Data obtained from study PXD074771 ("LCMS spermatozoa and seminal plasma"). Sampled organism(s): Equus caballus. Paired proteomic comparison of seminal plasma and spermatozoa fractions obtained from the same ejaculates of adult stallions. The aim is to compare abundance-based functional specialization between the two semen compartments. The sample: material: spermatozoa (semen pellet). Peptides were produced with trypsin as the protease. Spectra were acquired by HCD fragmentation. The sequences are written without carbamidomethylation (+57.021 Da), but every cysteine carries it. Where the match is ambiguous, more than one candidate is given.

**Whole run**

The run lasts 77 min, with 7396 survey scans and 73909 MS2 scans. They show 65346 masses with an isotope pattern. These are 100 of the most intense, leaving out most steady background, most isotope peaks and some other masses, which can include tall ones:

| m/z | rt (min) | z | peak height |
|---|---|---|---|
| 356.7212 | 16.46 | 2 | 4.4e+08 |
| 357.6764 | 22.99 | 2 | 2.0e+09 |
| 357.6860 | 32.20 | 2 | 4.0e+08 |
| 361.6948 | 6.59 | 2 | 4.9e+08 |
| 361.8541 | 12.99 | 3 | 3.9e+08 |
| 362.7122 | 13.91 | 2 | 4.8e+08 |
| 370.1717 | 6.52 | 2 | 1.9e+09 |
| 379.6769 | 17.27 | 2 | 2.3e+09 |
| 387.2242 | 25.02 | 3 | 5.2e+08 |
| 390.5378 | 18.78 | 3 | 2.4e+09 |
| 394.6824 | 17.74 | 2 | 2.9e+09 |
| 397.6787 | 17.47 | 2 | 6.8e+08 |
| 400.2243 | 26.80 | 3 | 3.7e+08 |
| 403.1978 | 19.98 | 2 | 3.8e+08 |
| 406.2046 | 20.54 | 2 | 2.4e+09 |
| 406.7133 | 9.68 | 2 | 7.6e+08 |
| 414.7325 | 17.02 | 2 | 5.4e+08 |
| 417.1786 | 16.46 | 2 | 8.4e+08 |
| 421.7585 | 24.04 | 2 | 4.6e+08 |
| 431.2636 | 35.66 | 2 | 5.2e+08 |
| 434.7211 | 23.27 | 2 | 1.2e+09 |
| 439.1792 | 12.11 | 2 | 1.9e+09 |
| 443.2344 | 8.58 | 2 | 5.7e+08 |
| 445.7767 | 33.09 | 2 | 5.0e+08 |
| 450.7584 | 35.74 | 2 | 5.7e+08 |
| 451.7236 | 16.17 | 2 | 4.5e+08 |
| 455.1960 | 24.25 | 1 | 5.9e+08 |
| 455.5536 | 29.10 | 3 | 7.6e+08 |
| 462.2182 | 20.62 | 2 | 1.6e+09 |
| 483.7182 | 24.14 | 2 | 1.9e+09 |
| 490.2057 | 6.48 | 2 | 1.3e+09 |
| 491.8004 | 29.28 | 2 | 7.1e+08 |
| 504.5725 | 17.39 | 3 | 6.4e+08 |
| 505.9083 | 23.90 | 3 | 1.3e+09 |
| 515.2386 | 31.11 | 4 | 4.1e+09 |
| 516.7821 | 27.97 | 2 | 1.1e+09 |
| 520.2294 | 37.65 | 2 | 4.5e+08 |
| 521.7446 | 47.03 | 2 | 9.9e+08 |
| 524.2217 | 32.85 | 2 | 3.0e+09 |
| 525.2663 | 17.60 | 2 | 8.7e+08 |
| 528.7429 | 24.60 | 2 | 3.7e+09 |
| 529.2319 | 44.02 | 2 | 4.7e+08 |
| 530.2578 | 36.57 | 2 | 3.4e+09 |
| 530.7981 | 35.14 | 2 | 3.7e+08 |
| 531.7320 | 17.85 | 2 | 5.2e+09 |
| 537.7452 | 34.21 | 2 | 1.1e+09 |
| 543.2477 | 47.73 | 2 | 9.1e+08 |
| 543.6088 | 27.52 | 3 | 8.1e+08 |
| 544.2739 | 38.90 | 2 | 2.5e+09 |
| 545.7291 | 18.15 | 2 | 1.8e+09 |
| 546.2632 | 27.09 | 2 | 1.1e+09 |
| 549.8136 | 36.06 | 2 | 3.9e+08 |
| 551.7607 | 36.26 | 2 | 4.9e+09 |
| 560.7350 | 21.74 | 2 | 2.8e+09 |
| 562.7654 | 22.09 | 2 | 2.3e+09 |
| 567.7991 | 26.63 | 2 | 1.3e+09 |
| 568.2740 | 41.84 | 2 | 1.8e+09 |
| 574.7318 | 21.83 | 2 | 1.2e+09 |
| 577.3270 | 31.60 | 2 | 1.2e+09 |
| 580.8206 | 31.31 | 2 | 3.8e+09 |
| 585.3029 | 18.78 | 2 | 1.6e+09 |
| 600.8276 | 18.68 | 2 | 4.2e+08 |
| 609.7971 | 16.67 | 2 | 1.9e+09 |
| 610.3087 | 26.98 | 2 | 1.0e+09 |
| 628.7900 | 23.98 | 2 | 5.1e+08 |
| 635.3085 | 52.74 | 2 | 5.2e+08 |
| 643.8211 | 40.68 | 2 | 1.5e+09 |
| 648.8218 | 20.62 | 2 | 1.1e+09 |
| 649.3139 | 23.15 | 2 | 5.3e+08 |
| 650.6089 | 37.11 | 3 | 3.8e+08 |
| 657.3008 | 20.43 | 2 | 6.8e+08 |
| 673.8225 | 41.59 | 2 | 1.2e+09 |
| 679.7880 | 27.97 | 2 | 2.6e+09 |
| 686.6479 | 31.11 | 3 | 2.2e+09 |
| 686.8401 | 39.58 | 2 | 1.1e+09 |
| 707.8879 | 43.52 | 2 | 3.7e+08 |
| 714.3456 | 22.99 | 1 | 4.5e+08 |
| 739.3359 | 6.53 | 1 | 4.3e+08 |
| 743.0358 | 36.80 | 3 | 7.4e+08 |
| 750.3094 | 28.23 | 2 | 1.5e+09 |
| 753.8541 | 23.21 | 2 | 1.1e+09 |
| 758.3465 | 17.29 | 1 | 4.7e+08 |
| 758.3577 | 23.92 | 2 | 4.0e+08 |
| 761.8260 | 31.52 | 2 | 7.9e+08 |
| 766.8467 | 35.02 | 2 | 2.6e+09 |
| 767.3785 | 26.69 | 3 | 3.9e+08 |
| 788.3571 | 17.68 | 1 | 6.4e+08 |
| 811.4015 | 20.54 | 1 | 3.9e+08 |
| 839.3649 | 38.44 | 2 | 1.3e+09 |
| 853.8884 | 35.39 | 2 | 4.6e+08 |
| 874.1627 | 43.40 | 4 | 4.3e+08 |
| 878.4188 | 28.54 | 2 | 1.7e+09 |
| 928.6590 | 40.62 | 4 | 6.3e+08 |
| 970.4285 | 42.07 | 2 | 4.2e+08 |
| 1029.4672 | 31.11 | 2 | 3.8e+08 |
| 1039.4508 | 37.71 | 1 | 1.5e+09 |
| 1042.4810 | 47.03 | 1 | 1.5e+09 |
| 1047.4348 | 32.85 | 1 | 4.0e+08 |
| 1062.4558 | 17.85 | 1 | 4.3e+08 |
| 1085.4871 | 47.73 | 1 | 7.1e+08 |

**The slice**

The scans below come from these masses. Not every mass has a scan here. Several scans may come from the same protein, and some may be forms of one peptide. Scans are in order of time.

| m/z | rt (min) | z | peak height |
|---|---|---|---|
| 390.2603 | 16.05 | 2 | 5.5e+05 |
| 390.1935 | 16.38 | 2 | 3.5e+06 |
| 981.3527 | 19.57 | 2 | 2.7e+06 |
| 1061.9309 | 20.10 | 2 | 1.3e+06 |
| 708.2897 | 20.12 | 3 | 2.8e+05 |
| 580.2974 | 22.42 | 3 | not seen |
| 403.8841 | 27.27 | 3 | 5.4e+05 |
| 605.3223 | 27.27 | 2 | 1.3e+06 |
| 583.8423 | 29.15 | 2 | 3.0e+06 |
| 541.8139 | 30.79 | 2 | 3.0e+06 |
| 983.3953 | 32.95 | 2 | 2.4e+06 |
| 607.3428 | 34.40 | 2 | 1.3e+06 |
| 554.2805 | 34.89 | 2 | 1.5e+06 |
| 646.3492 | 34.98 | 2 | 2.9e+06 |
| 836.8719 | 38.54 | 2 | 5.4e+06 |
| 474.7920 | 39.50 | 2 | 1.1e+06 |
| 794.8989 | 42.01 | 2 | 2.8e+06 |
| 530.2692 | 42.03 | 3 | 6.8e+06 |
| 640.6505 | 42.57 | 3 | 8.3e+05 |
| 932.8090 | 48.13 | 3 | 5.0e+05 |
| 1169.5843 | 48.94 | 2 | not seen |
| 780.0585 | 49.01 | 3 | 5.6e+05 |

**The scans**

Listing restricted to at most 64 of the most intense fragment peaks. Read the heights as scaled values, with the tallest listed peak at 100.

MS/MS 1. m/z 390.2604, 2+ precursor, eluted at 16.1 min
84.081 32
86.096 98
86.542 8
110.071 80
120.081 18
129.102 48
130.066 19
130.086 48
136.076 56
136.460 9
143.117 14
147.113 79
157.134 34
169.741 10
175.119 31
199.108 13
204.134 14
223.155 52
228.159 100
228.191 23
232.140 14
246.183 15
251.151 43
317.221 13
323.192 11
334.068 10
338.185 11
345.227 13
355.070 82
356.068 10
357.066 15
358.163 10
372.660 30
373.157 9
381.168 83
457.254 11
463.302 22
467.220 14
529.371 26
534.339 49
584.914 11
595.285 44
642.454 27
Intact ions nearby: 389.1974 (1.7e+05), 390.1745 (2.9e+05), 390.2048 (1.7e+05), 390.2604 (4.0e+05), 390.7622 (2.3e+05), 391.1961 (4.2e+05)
Marked peaks: Imm-K-NH3 (84.081), Imm-L/I (86.096), Imm-H (110.071), y(1)-H2O (129.102), y(1)-NH3 (130.086), y(1) (147.113), a(2) (223.155), y(2) (246.183), b(2) (251.151), y(3) (317.221), b(4) (463.302), y(5) (529.371), b(5) (534.339), y(6) (642.454)
First choice: HIIVAVK [98%]
From: transketolase (TKTL1, A0A9L0T9L1)

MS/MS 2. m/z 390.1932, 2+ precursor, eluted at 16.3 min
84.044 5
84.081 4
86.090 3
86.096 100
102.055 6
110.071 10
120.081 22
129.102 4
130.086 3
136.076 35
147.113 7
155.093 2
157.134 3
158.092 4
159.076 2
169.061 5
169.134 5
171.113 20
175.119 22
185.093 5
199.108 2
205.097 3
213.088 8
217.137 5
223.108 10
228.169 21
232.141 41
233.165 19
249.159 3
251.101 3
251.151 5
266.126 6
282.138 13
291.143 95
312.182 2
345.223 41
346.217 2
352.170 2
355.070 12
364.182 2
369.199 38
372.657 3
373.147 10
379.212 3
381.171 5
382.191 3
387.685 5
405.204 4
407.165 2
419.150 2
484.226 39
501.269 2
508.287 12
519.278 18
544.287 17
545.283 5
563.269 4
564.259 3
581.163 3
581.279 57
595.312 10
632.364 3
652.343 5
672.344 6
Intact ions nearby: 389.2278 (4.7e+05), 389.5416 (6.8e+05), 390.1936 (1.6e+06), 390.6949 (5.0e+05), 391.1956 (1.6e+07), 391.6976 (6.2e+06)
Marked peaks: Imm-H (110.071), y(1)-NH3 (158.092), a(2) (171.113), y(1) (175.119), b(2) (199.108), y(2) (232.141), y(5)-H2O++ (282.138), y(5)++ (291.143), y(3)-NH3 (352.170), y(3) (369.199), int. DPHG (407.165), y(5)-H2O (563.269), y(5) (581.279)
First choice: TPDPHGR [60%]; TPPDHGR [20%]
From: P2Y receptor family member 8 (P2RY8, A0A9L0SC19), if the peptide is right

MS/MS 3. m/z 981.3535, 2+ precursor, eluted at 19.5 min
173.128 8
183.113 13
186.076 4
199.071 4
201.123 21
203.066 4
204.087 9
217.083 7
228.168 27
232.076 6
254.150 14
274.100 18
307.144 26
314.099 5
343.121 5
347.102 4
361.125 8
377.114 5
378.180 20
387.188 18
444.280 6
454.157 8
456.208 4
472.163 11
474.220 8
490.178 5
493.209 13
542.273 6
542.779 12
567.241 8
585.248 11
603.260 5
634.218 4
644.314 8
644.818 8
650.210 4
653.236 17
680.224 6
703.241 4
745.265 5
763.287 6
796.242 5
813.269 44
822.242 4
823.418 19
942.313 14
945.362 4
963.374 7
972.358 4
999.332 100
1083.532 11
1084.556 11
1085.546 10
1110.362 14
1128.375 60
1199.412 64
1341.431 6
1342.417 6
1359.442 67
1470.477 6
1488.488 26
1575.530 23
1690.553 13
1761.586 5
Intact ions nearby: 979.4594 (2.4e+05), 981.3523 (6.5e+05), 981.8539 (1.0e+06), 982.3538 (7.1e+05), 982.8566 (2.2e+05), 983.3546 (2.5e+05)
Marked peaks: a(2) (173.128), b(2)-H2O (183.113), int. SE-H2O (199.071), b(2) (201.123), int. DS (203.066), int. SE (217.083), int. CA (232.076), b(3)-H2O (254.150), y(2) (307.144), int. GEC (347.102), int. SEC (377.114), y(3) (378.180), b(4) (387.188), b(5)-H2O (456.208), b(5) (474.220), y(4) (493.209), b(6)-H2O (585.248), b(6) (603.260), y(5) (653.236), y(11)++ (680.224), b(7) (763.287), y(6)-NH3 (796.242), y(6) (813.269), y(7) (942.313), b(9)-H2O (945.362), b(9) (963.374), precursor-H2O++ (972.358), y(8) (999.332), y(9)-H2O (1110.362), y(9) (1128.375), y(10) (1199.412), y(11)-H2O (1341.431), y(11)-NH3 (1342.417), y(11) (1359.442), y(12)-H2O (1470.477), y(12) (1488.488), y(13) (1575.530), y(14) (1690.553), y(15) (1761.586)
First choice: LSADSECAEGECCDACK [99%]
From: Disintegrin and metalloproteinase domain-containing protein 2 (ADAM2, F7CZH8)

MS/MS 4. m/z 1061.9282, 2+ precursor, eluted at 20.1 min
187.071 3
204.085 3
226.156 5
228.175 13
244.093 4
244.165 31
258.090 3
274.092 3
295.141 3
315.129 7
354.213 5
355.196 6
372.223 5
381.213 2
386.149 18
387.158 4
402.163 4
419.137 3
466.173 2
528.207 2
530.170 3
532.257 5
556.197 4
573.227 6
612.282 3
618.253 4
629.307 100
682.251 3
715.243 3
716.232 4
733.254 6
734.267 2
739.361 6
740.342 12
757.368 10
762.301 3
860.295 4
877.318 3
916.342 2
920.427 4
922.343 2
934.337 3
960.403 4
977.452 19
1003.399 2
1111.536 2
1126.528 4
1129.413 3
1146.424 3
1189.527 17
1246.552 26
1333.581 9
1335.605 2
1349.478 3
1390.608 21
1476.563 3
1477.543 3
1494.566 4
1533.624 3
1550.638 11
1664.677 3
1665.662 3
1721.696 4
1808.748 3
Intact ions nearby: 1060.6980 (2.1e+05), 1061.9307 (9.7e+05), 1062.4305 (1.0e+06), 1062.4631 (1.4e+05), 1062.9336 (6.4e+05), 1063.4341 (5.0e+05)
Marked peaks: b(2) (187.071), y(2)-H2O (226.156), int. DQ (244.093), y(2) (244.165), int. PC (258.090), b(3) (315.129), y(3)-H2O (354.213), y(3)-NH3 (355.196), y(3) (372.223), int. QPC (386.149), b(4) (402.163), int. SGNC (419.137), y(4) (532.257), b(6)-NH3 (556.197), b(6) (573.227), y(5)-NH3 (612.282), y(5) (629.307), b(7)-H2O (715.243), b(7)-NH3 (716.232), b(7) (733.254), y(6)-NH3 (740.342), y(6) (757.368), b(9)-NH3 (860.295), b(9) (877.318), y(7) (920.427), b(10) (934.337), y(8) (977.452), b(12) (1146.424), y(10) (1189.527), y(11) (1246.552), y(12) (1333.581), b(14)-NH3 (1349.478), y(13) (1390.608), b(15)-H2O (1476.563), b(15)-NH3 (1477.543), b(15) (1494.566), y(14)-NH3 (1533.624), y(14) (1550.638), y(15) (1664.677), y(16) (1721.696), y(17) (1808.748)
First choice: ADQSGNCGSGPDGYQPCQPK [99%]
From: Disintegrin and metalloproteinase domain-containing protein 2 (ADAM2, F7CZH8)

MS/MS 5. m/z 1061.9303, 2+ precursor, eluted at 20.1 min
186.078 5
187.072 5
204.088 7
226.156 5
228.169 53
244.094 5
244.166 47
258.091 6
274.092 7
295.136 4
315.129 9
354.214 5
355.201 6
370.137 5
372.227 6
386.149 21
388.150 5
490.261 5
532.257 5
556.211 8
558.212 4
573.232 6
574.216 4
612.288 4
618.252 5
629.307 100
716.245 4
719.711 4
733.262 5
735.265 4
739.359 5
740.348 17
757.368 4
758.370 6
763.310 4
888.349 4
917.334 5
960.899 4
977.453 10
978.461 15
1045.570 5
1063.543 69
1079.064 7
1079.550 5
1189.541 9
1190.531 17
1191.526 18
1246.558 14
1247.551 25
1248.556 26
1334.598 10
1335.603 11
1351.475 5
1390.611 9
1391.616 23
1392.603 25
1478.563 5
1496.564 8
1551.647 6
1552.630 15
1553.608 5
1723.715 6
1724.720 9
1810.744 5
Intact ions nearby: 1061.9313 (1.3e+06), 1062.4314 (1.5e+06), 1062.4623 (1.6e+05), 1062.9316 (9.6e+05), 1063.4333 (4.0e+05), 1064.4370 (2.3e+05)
The same precursor as scan 4 and at about the same time. Shared peaks include scan 4's y(3), y(4), y(5), y(6), y(8), y(10), y(11) and y(13).
Marked peaks: b(2) (187.072), y(2)-H2O (226.156), y(2) (244.166), b(3) (315.129), y(3)-H2O (354.214), y(3)-NH3 (355.201), y(3) (372.227), int. QPC (386.149), int. DQSG (388.150), y(4) (532.257), b(6) (573.232), y(5)-NH3 (612.288), y(5) (629.307), b(7) (733.262), y(6)-NH3 (740.348), y(6) (757.368), y(8) (977.453), y(10) (1189.541), y(11) (1246.558), y(13) (1390.611)
First choice: ADQSGNCGSGPDGYQPCQPK [99%]
From: Disintegrin and metalloproteinase domain-containing protein 2 (ADAM2, F7CZH8)

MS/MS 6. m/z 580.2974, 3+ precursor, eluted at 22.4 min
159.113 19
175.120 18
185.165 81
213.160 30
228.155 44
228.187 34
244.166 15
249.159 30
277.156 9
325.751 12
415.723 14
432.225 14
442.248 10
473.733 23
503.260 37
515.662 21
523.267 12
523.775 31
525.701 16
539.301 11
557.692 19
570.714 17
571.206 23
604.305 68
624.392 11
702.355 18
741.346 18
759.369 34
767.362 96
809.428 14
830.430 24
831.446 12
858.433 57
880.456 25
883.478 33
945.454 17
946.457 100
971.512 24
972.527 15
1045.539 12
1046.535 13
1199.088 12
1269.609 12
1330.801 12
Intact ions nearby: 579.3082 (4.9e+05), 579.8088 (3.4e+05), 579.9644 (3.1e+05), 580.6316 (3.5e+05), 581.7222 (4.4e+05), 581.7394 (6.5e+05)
Marked peaks: y(1) (175.120), y(3) (432.225), b(4) (442.248), y(4) (503.260), y(5) (604.305), b(7)-H2O (741.346), b(7) (759.369), y(6) (767.362), b(8) (858.433), y(7) (880.456), b(9) (971.512)
First choice: TSRPETSVIYTAQER at M+1 [99%]
From: transketolase (TKTL1, A0A9L0T9L1)

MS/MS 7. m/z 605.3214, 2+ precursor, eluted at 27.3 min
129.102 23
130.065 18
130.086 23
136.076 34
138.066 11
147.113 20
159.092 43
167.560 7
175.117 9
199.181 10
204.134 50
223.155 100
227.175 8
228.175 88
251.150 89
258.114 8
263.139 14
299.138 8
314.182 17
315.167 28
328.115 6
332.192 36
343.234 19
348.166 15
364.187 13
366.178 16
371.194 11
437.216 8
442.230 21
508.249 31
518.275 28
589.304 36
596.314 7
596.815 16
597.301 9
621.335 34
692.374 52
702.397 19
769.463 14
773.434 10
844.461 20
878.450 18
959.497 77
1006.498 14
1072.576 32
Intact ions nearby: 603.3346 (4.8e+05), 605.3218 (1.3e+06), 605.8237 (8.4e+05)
Marked peaks: y(1)-H2O (129.102), y(1)-NH3 (130.086), y(1) (147.113), Imm-W (159.092), y(2) (204.134), a(2) (223.155), b(2) (251.150), y(3)-H2O (314.182), y(3)-NH3 (315.167), y(3) (332.192), b(3)-H2O (348.166), b(3) (366.178), int. LDAA (371.194), b(4) (437.216), b(5) (508.249), y(4) (518.275), y(5) (589.304), precursor-H2O++ (596.314), precursor-NH3++ (596.815), b(6) (621.335), b(7) (692.374), y(6) (702.397), y(7) (773.434), y(8) (844.461), b(8) (878.450), y(9) (959.497), b(9) (1006.498), y(10) (1072.576)
First choice: HLDAAIAWQGK [99%]
From: Protein misato homolog 1 (MSTO1, A0A9L0TDB4)

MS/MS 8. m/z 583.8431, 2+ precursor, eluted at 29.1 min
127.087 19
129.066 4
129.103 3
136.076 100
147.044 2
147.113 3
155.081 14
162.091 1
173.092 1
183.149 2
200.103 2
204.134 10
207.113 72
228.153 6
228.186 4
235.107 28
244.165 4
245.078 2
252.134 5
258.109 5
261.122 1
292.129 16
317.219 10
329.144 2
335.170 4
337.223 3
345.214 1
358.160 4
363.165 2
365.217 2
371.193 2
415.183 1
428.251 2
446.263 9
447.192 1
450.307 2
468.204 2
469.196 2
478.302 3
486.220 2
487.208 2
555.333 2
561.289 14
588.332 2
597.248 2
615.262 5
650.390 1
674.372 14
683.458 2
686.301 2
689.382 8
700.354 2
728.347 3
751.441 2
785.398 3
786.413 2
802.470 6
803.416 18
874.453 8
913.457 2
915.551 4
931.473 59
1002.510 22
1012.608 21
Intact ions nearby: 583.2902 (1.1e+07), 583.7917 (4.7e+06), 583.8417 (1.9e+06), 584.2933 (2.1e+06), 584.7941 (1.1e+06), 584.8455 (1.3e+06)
Marked peaks: a(2) (127.087), y(1)-H2O (129.103), y(1) (147.113), b(2) (155.081), y(2) (244.165), b(3) (252.134), a(4) (337.223), y(3) (345.214), b(4) (365.217), y(4)-H2O (428.251), y(4) (446.263), a(5) (450.307), b(5) (478.302), y(11)++ (555.333), y(6) (588.332), b(7) (650.390), y(7) (689.382), y(8) (802.470), y(9) (915.551), y(10) (1012.608)
First choice: GPPLLTAATTPK [99%]
From: Protein misato homolog 1 (MSTO1, A0A9L0TDB4)

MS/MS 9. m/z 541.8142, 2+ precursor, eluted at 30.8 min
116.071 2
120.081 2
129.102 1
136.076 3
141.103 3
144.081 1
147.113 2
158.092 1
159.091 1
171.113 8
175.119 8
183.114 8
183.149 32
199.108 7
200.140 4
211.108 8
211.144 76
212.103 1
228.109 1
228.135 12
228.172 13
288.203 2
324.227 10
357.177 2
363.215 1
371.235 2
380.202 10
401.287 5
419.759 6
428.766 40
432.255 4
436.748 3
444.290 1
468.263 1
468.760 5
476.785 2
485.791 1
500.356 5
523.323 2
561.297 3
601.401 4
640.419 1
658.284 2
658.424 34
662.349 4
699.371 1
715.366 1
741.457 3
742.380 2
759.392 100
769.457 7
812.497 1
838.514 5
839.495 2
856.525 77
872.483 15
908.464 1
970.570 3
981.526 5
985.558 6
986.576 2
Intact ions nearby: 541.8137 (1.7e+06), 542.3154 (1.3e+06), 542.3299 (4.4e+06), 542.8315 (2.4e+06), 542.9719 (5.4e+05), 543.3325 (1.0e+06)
Marked peaks: y(1)-NH3 (158.092), int. PT-CO (171.113), y(1) (175.119), a(2) (183.149), int. PT (199.108), b(2) (211.144), y(2) (288.203), b(3) (324.227), y(7)++ (380.202), y(4) (432.255), y(8)++ (436.748), y(5) (561.297), y(6) (662.349), y(7)-NH3 (742.380), y(7) (759.392), y(8) (872.483), y(9) (985.558)
First choice: PLIPTEGSIR [99%]
From: Protein misato homolog 1 (MSTO1, A0A9L0TDB4)

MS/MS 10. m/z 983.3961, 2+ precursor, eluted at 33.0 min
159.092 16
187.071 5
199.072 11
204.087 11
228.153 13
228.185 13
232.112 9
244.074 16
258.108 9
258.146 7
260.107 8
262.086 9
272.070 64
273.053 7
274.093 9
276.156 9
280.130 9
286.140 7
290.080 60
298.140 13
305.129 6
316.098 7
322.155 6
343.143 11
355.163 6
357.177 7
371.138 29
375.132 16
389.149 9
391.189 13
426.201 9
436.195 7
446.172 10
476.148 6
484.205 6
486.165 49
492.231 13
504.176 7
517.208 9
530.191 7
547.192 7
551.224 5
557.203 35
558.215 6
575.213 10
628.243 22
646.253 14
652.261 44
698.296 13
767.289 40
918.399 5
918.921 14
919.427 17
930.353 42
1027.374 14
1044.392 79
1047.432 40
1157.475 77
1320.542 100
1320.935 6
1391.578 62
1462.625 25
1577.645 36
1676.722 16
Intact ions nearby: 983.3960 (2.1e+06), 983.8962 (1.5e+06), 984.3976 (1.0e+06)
Marked peaks: int. DA (187.071), int. CV-CO (232.112), int. DAA (258.108), y(2)-H2O (258.146), int. CV (260.107), a(2) (262.086), b(2)-H2O (272.070), y(2) (276.156), int. VDA (286.140), b(2) (290.080), int. VDAA (357.177), b(3)-H2O (371.138), int. CVD (375.132), b(3) (389.149), int. CVDA (446.172), b(4)-H2O (486.165), y(4) (492.231), b(4) (504.176), b(5)-H2O (557.203), b(5) (575.213), b(6)-H2O (628.243), b(6) (646.253), y(5) (652.261), y(6) (767.289), y(7) (930.353), y(8)-NH3 (1027.374), y(8) (1044.392), y(9) (1157.475), y(10) (1320.542), y(11) (1391.578), y(12) (1462.625), y(13) (1577.645), y(14) (1676.722)
First choice: ECVDAAYLNYDCTDEK [99%]
From: Disintegrin and metalloproteinase domain-containing protein 2 (ADAM2, F7CZH8)

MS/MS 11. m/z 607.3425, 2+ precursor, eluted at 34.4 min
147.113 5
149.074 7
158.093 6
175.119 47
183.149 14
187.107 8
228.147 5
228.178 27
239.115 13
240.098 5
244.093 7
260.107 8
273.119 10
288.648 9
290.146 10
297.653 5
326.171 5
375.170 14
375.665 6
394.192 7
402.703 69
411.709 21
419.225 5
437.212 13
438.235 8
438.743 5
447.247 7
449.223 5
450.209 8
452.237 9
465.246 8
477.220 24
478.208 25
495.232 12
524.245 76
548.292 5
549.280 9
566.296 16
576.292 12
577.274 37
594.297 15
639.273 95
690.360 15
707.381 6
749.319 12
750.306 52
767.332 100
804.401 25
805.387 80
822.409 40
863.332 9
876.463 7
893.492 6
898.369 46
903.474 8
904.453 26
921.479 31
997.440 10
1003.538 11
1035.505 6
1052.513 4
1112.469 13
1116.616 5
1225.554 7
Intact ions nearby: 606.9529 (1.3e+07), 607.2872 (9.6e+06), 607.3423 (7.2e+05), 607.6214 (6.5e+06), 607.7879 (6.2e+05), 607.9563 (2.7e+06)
Marked peaks: y(1) (147.113), a(2) (183.149), b(3) (326.171), y(4) (419.225), y(10) (1003.538), y(11) (1116.616)
First choice: PLDAATIISNAK [45%]
From: transketolase (TKTL1, A0A9L0T9L1), if the peptide is right

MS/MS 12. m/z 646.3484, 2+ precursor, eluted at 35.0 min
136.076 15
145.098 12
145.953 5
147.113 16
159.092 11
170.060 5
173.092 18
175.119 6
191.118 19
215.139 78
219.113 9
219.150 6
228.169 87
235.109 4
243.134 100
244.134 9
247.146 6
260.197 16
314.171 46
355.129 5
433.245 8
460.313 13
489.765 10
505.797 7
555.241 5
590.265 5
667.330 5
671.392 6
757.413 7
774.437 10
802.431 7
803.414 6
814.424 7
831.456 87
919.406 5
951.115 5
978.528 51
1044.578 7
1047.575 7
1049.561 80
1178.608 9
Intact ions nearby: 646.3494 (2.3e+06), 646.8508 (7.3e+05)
Marked peaks: y(1) (147.113), int. AF-CO (191.118), a(2) (215.139), int. AF (219.113), b(2) (243.134), y(2) (260.197), b(3) (314.171), y(4) (460.313), y(9)++ (489.765), y(7)-NH3 (757.413), y(7) (774.437), y(8)-NH3 (814.424), y(8) (831.456), b(9) (919.406), y(9) (978.528), y(10) (1049.561), y(11) (1178.608)
First choice: LEAFGQGESILK [99%]
From: Protein misato homolog 1 (MSTO1, A0A9L0TDB4)

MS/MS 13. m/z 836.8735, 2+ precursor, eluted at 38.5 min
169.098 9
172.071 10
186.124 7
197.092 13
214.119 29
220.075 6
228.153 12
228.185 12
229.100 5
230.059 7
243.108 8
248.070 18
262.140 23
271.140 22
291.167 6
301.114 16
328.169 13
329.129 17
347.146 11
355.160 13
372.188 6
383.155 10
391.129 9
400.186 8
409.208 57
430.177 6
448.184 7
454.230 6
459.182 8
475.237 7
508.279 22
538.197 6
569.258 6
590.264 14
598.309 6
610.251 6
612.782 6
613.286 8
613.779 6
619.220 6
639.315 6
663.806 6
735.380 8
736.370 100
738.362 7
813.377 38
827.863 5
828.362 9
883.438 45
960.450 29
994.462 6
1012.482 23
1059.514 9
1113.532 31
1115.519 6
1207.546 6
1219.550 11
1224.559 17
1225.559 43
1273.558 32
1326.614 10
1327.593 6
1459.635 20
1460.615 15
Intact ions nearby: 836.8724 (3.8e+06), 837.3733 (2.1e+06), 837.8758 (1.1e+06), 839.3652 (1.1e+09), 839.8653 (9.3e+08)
Marked peaks: int. NG (172.071), a(2) (186.124), b(2)-NH3 (197.092), b(2) (214.119), int. PM (229.100), y(2) (262.140), b(3) (271.140), int. NGE (301.114), int. PMV (328.169), a(4) (372.188), b(4)-NH3 (383.155), int. ECT (391.129), b(4) (400.186), y(3) (409.208), int. FPMV (475.237), y(4) (508.279), int. CTEF (538.197), int. PMVFD (590.264), y(5) (639.315), y(6) (736.370), precursor-H2O++ (827.863), precursor-NH3++ (828.362), y(7) (883.438), y(8)-H2O (994.462), y(8) (1012.482), y(9) (1113.532), y(10) (1273.558), y(12) (1459.635)
First choice: VNGECTEFPMVFDK [99%]
From: Major allergen Equ c 1 (Q95182)

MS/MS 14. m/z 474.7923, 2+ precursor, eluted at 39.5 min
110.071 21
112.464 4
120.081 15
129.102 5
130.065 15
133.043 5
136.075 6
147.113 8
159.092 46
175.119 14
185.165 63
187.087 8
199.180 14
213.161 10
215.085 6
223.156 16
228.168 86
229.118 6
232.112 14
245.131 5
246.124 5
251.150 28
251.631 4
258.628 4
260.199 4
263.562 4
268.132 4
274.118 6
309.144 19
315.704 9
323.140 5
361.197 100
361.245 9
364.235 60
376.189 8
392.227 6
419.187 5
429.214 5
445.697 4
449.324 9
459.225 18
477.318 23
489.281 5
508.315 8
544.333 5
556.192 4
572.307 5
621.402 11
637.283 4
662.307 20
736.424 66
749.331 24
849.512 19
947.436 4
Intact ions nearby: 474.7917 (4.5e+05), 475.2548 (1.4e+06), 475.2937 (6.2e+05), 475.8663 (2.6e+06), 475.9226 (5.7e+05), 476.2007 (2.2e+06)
Marked peaks: Imm-F (120.081), y(1)-H2O (129.102), y(1) (147.113), a(2) (185.165), b(2) (213.161), y(2) (260.199), y(3) (361.245), int. DLF (376.189), y(4) (508.315), y(5) (621.402), y(6) (736.424), y(7) (849.512)
First choice: VIDLFTIK [99%]
From: transketolase (TKTL1, A0A9L0T9L1)

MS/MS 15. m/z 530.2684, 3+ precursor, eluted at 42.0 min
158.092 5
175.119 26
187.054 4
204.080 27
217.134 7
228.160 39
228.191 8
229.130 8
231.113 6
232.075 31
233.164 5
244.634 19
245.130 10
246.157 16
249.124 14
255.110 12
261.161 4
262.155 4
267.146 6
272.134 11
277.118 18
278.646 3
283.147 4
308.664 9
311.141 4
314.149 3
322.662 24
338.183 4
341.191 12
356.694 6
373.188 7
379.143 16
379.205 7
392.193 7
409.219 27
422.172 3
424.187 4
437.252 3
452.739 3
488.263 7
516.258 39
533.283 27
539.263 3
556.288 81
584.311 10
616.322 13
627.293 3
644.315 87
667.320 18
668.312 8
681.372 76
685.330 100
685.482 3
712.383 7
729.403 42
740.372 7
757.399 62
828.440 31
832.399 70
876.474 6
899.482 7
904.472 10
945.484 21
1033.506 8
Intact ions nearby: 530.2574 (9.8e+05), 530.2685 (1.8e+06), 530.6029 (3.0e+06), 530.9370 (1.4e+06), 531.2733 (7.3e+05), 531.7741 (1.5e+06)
Marked peaks: y(1)-NH3 (158.092), y(1) (175.119), int. PF-CO (217.134), y(2)-NH3 (229.130), int. LF-CO (233.164), int. PF (245.130), y(2) (246.157), int. FE-CO (249.124), b(2)-NH3 (255.110), int. LF (261.161), b(2) (272.134), int. FE (277.118), y(4)++ (278.646), int. FY-CO (283.147), int. FY (311.141), b(5)-NH3++ (314.149), b(5)++ (322.662), a(3) (341.191), int. PFQ (373.188), b(6)++ (379.205), y(3)-NH3 (392.193), y(3) (409.219), int. FEF (424.187), b(7)++ (452.739), a(4) (488.263), b(4) (516.258), y(4)-NH3 (539.263), y(4) (556.288), a(5) (616.322), b(5)-NH3 (627.293), b(5) (644.315), y(5)-H2O (667.320), y(5) (685.330), a(6) (729.403), b(6)-NH3 (740.372), b(6) (757.399), y(6) (832.399), a(7) (876.474), b(7) (904.472), y(7) (945.484), b(8) (1033.506)
First choice: DRPFQLFEFYAR [99%]
From: Major allergen Equ c 1 (Q95182)
Probably co-isolated: CAFPFVYR (2+, m/z 530.26): b(2) (232.075), y(2) (338.183), b(3) (379.143), y(3) (437.252), y(5) (681.372), y(6) (828.440), y(7) (899.482)

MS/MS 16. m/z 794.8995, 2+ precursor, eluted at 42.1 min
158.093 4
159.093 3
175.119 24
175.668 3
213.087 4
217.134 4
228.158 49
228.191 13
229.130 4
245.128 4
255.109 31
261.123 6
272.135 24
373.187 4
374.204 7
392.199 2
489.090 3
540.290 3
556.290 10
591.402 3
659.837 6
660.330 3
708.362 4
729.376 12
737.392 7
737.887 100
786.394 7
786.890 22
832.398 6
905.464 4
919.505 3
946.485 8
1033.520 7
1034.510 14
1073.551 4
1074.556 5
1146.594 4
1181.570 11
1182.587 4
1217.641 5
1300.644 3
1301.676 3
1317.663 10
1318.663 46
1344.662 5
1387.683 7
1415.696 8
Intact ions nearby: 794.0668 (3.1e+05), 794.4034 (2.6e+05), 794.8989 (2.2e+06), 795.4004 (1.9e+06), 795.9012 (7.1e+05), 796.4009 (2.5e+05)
Same neutral mass as scan 15, at another charge and at about the same time. The peaks in common include that scan's b(2), b(8), y(1), y(4) and y(6).
Marked peaks: y(1)-NH3 (158.093), y(1) (175.119), y(2)-NH3 (229.130), b(2)-NH3 (255.109), b(2) (272.135), int. PFQ (373.187), y(3)-NH3 (392.199), y(4) (556.290), y(11)++ (737.392), precursor-NH3++ (786.394), y(6) (832.398), b(8) (1033.520), y(8) (1073.551), y(8) isotope (1074.556), y(10)-NH3 (1300.644), y(10) (1317.663)
First choice: DRPFQLFEFYAR [99%]
From: Major allergen Equ c 1 (Q95182)

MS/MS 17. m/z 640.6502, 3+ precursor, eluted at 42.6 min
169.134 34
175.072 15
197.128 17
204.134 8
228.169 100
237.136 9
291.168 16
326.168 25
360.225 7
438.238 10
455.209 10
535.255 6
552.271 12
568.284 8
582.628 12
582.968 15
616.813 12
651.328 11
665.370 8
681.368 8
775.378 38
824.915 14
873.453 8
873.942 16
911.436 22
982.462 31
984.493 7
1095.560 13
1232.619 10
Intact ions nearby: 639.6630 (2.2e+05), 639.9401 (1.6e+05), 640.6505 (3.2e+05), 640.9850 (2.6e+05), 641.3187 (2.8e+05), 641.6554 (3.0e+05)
Marked peaks: int. PV-CO (169.134), b(2) (175.072), int. PV (197.128), y(2) (204.134), int. VH (237.136), y(3) (291.168), y(4) (438.238), int. SMVH (455.209), y(5)-NH3 (535.255), y(5) (552.271), y(16)+++ (582.628), y(16)+++ isotope (582.968), y(11)++ (616.813), int. PVSMVH (651.328), y(6) (665.370), y(14)++ (775.378), y(15)++ (824.915), y(16)++ (873.453), y(8) (911.436), y(9) (982.462), y(10) (1095.560), y(11) (1232.619)
First choice: SSPVSMVHLADMLNFSGK [99%]
From: Protein misato homolog 1 (MSTO1, A0A9L0TDB4)

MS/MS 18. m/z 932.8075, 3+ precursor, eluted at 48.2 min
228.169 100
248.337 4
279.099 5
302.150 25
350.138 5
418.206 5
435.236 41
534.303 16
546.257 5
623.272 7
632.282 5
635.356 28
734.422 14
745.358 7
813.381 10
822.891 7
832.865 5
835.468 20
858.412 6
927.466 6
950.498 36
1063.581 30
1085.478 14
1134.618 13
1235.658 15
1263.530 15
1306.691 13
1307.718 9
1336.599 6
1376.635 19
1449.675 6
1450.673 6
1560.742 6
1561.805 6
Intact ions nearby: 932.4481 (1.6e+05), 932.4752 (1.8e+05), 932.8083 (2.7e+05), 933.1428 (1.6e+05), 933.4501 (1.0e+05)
Marked peaks: b(2) (279.099), b(3) (350.138), y(3)-NH3 (418.206), y(3) (435.236), y(4) (534.303), b(5)-H2O (546.257), b(11)-H2O++ (623.272), b(11)++ (632.282), y(5) (635.356), y(6) (734.422), b(13)++ (745.358), y(7) (835.468), y(8) (950.498), y(9) (1063.581), y(10) (1134.618), y(11) (1235.658), b(11) (1263.530), y(12) (1306.691), b(12) (1376.635), b(14) (1560.742)
First choice: YDATLPFHCSAILATALDTVTVPYR at M+1 [99%]
From: Protein misato homolog 1 (MSTO1, A0A9L0TDB4)

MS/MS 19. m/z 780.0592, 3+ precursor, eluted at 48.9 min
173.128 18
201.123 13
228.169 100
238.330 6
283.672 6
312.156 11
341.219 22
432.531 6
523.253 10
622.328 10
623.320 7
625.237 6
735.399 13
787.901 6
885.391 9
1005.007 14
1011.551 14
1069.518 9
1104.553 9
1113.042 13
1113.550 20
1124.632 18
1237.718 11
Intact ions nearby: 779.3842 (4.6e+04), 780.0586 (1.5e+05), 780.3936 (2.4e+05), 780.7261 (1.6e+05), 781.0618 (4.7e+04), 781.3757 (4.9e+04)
Marked peaks: a(2) (173.128), b(2) (201.123), b(3)-H2O (312.156), y(4) (523.253), y(5) (622.328), y(6) (735.399), y(16)++ (1005.007), y(8) (1011.551), y(17)++ (1069.518), y(18)++ (1113.042), y(18)++ isotope (1113.550), y(9) (1124.632), y(10) (1237.718)
First choice: ISEFENDEHIILYLVNFDK [99%]
From: Major allergen Equ c 1 (Q95182)

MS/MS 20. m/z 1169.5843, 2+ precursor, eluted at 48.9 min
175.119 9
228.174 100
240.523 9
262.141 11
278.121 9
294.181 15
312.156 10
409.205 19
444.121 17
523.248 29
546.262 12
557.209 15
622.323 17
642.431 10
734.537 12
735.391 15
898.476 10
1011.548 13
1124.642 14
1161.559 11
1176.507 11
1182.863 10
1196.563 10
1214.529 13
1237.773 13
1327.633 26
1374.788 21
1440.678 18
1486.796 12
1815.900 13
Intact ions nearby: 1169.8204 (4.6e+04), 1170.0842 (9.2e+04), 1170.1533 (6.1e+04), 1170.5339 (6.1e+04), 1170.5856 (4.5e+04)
The same neutral mass as scan 19, at another charge and at about the same time. Shared peaks include scan 19's y(4), y(5), y(6), y(8) and y(9).
Marked peaks: y(2) (262.141), b(3)-H2O (312.156), y(3) (409.205), y(4) (523.248), y(5) (622.323), y(6) (735.391), y(7) (898.476), y(8) (1011.548), y(9) (1124.642), b(10) (1214.529), b(11) (1327.633), y(11) (1374.788), b(12) (1440.678), y(12)-NH3 (1486.796), b(15) (1815.900)
First choice: ISEFENDEHIILYLVNFDK [99%]
From: Major allergen Equ c 1 (Q95182)

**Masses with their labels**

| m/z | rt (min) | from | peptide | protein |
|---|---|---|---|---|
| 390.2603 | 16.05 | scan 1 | HIIVAVK | TKTL1 |
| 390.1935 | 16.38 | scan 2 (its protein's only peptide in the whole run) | TPDPHGR (uncertain) | P2RY8, if the peptide is right (rests on one peptide) |
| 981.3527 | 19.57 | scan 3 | LSADSECAEGECCDACK | ADAM2 |
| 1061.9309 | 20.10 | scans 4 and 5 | ADQSGNCGSGPDGYQPCQPK | ADAM2 |
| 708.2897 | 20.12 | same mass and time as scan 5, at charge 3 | ADQSGNCGSGPDGYQPCQPK | ADAM2 |
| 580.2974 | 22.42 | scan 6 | TSRPETSVIYTAQER at M+1 | TKTL1 |
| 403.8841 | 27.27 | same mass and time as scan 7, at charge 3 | HLDAAIAWQGK | MSTO1 |
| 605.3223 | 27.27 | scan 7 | HLDAAIAWQGK | MSTO1 |
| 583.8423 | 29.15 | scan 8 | GPPLLTAATTPK | MSTO1 |
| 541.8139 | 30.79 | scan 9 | PLIPTEGSIR | MSTO1 |
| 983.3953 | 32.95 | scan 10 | ECVDAAYLNYDCTDEK | ADAM2 |
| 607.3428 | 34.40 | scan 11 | PLDAATIISNAK (only a guess) | TKTL1, if the peptide is right |
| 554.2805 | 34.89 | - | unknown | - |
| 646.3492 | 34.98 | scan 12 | LEAFGQGESILK | MSTO1 |
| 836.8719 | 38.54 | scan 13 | VNGECTEFPMVFDK | Major allergen Equ c 1 (Q95182) |
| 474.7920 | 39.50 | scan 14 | VIDLFTIK | TKTL1 |
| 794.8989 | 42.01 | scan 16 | DRPFQLFEFYAR | Major allergen Equ c 1 (Q95182) |
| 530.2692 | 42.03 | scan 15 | DRPFQLFEFYAR | Major allergen Equ c 1 (Q95182) |
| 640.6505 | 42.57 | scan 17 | SSPVSMVHLADMLNFSGK | MSTO1 |
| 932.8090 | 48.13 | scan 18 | YDATLPFHCSAILATALDTVTVPYR at M+1 | MSTO1 |
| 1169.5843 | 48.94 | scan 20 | ISEFENDEHIILYLVNFDK | Major allergen Equ c 1 (Q95182) |
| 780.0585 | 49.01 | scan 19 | ISEFENDEHIILYLVNFDK | Major allergen Equ c 1 (Q95182) |

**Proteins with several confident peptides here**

- Scans 1, 6 and 14: 3 peptides of transketolase (TKTL1, A0A9L0T9L1). These scans cover residues 478-492, 537-544 and 617-623 of its 628 residues. Scan 11 may belong here too.
- Scans 3, 4, 5 and 10: 3 peptides of Disintegrin and metalloproteinase domain-containing protein 2 (ADAM2, F7CZH8). These scans cover residues 418-434, 516-535 and 602-617 of its 733 residues.
- Scans 7, 8, 9, 12, 17 and 18: 6 peptides of Protein misato homolog 1 (MSTO1, A0A9L0TDB4). These scans cover residues 90-100, 141-162, 192-203, 321-345 and 348-365 of its 557 residues.
- Scans 13, 15, 16, 19 and 20: 3 peptides of Major allergen Equ c 1 (Q95182). These scans cover residues 79-92 and 111-141 of its 187 residues.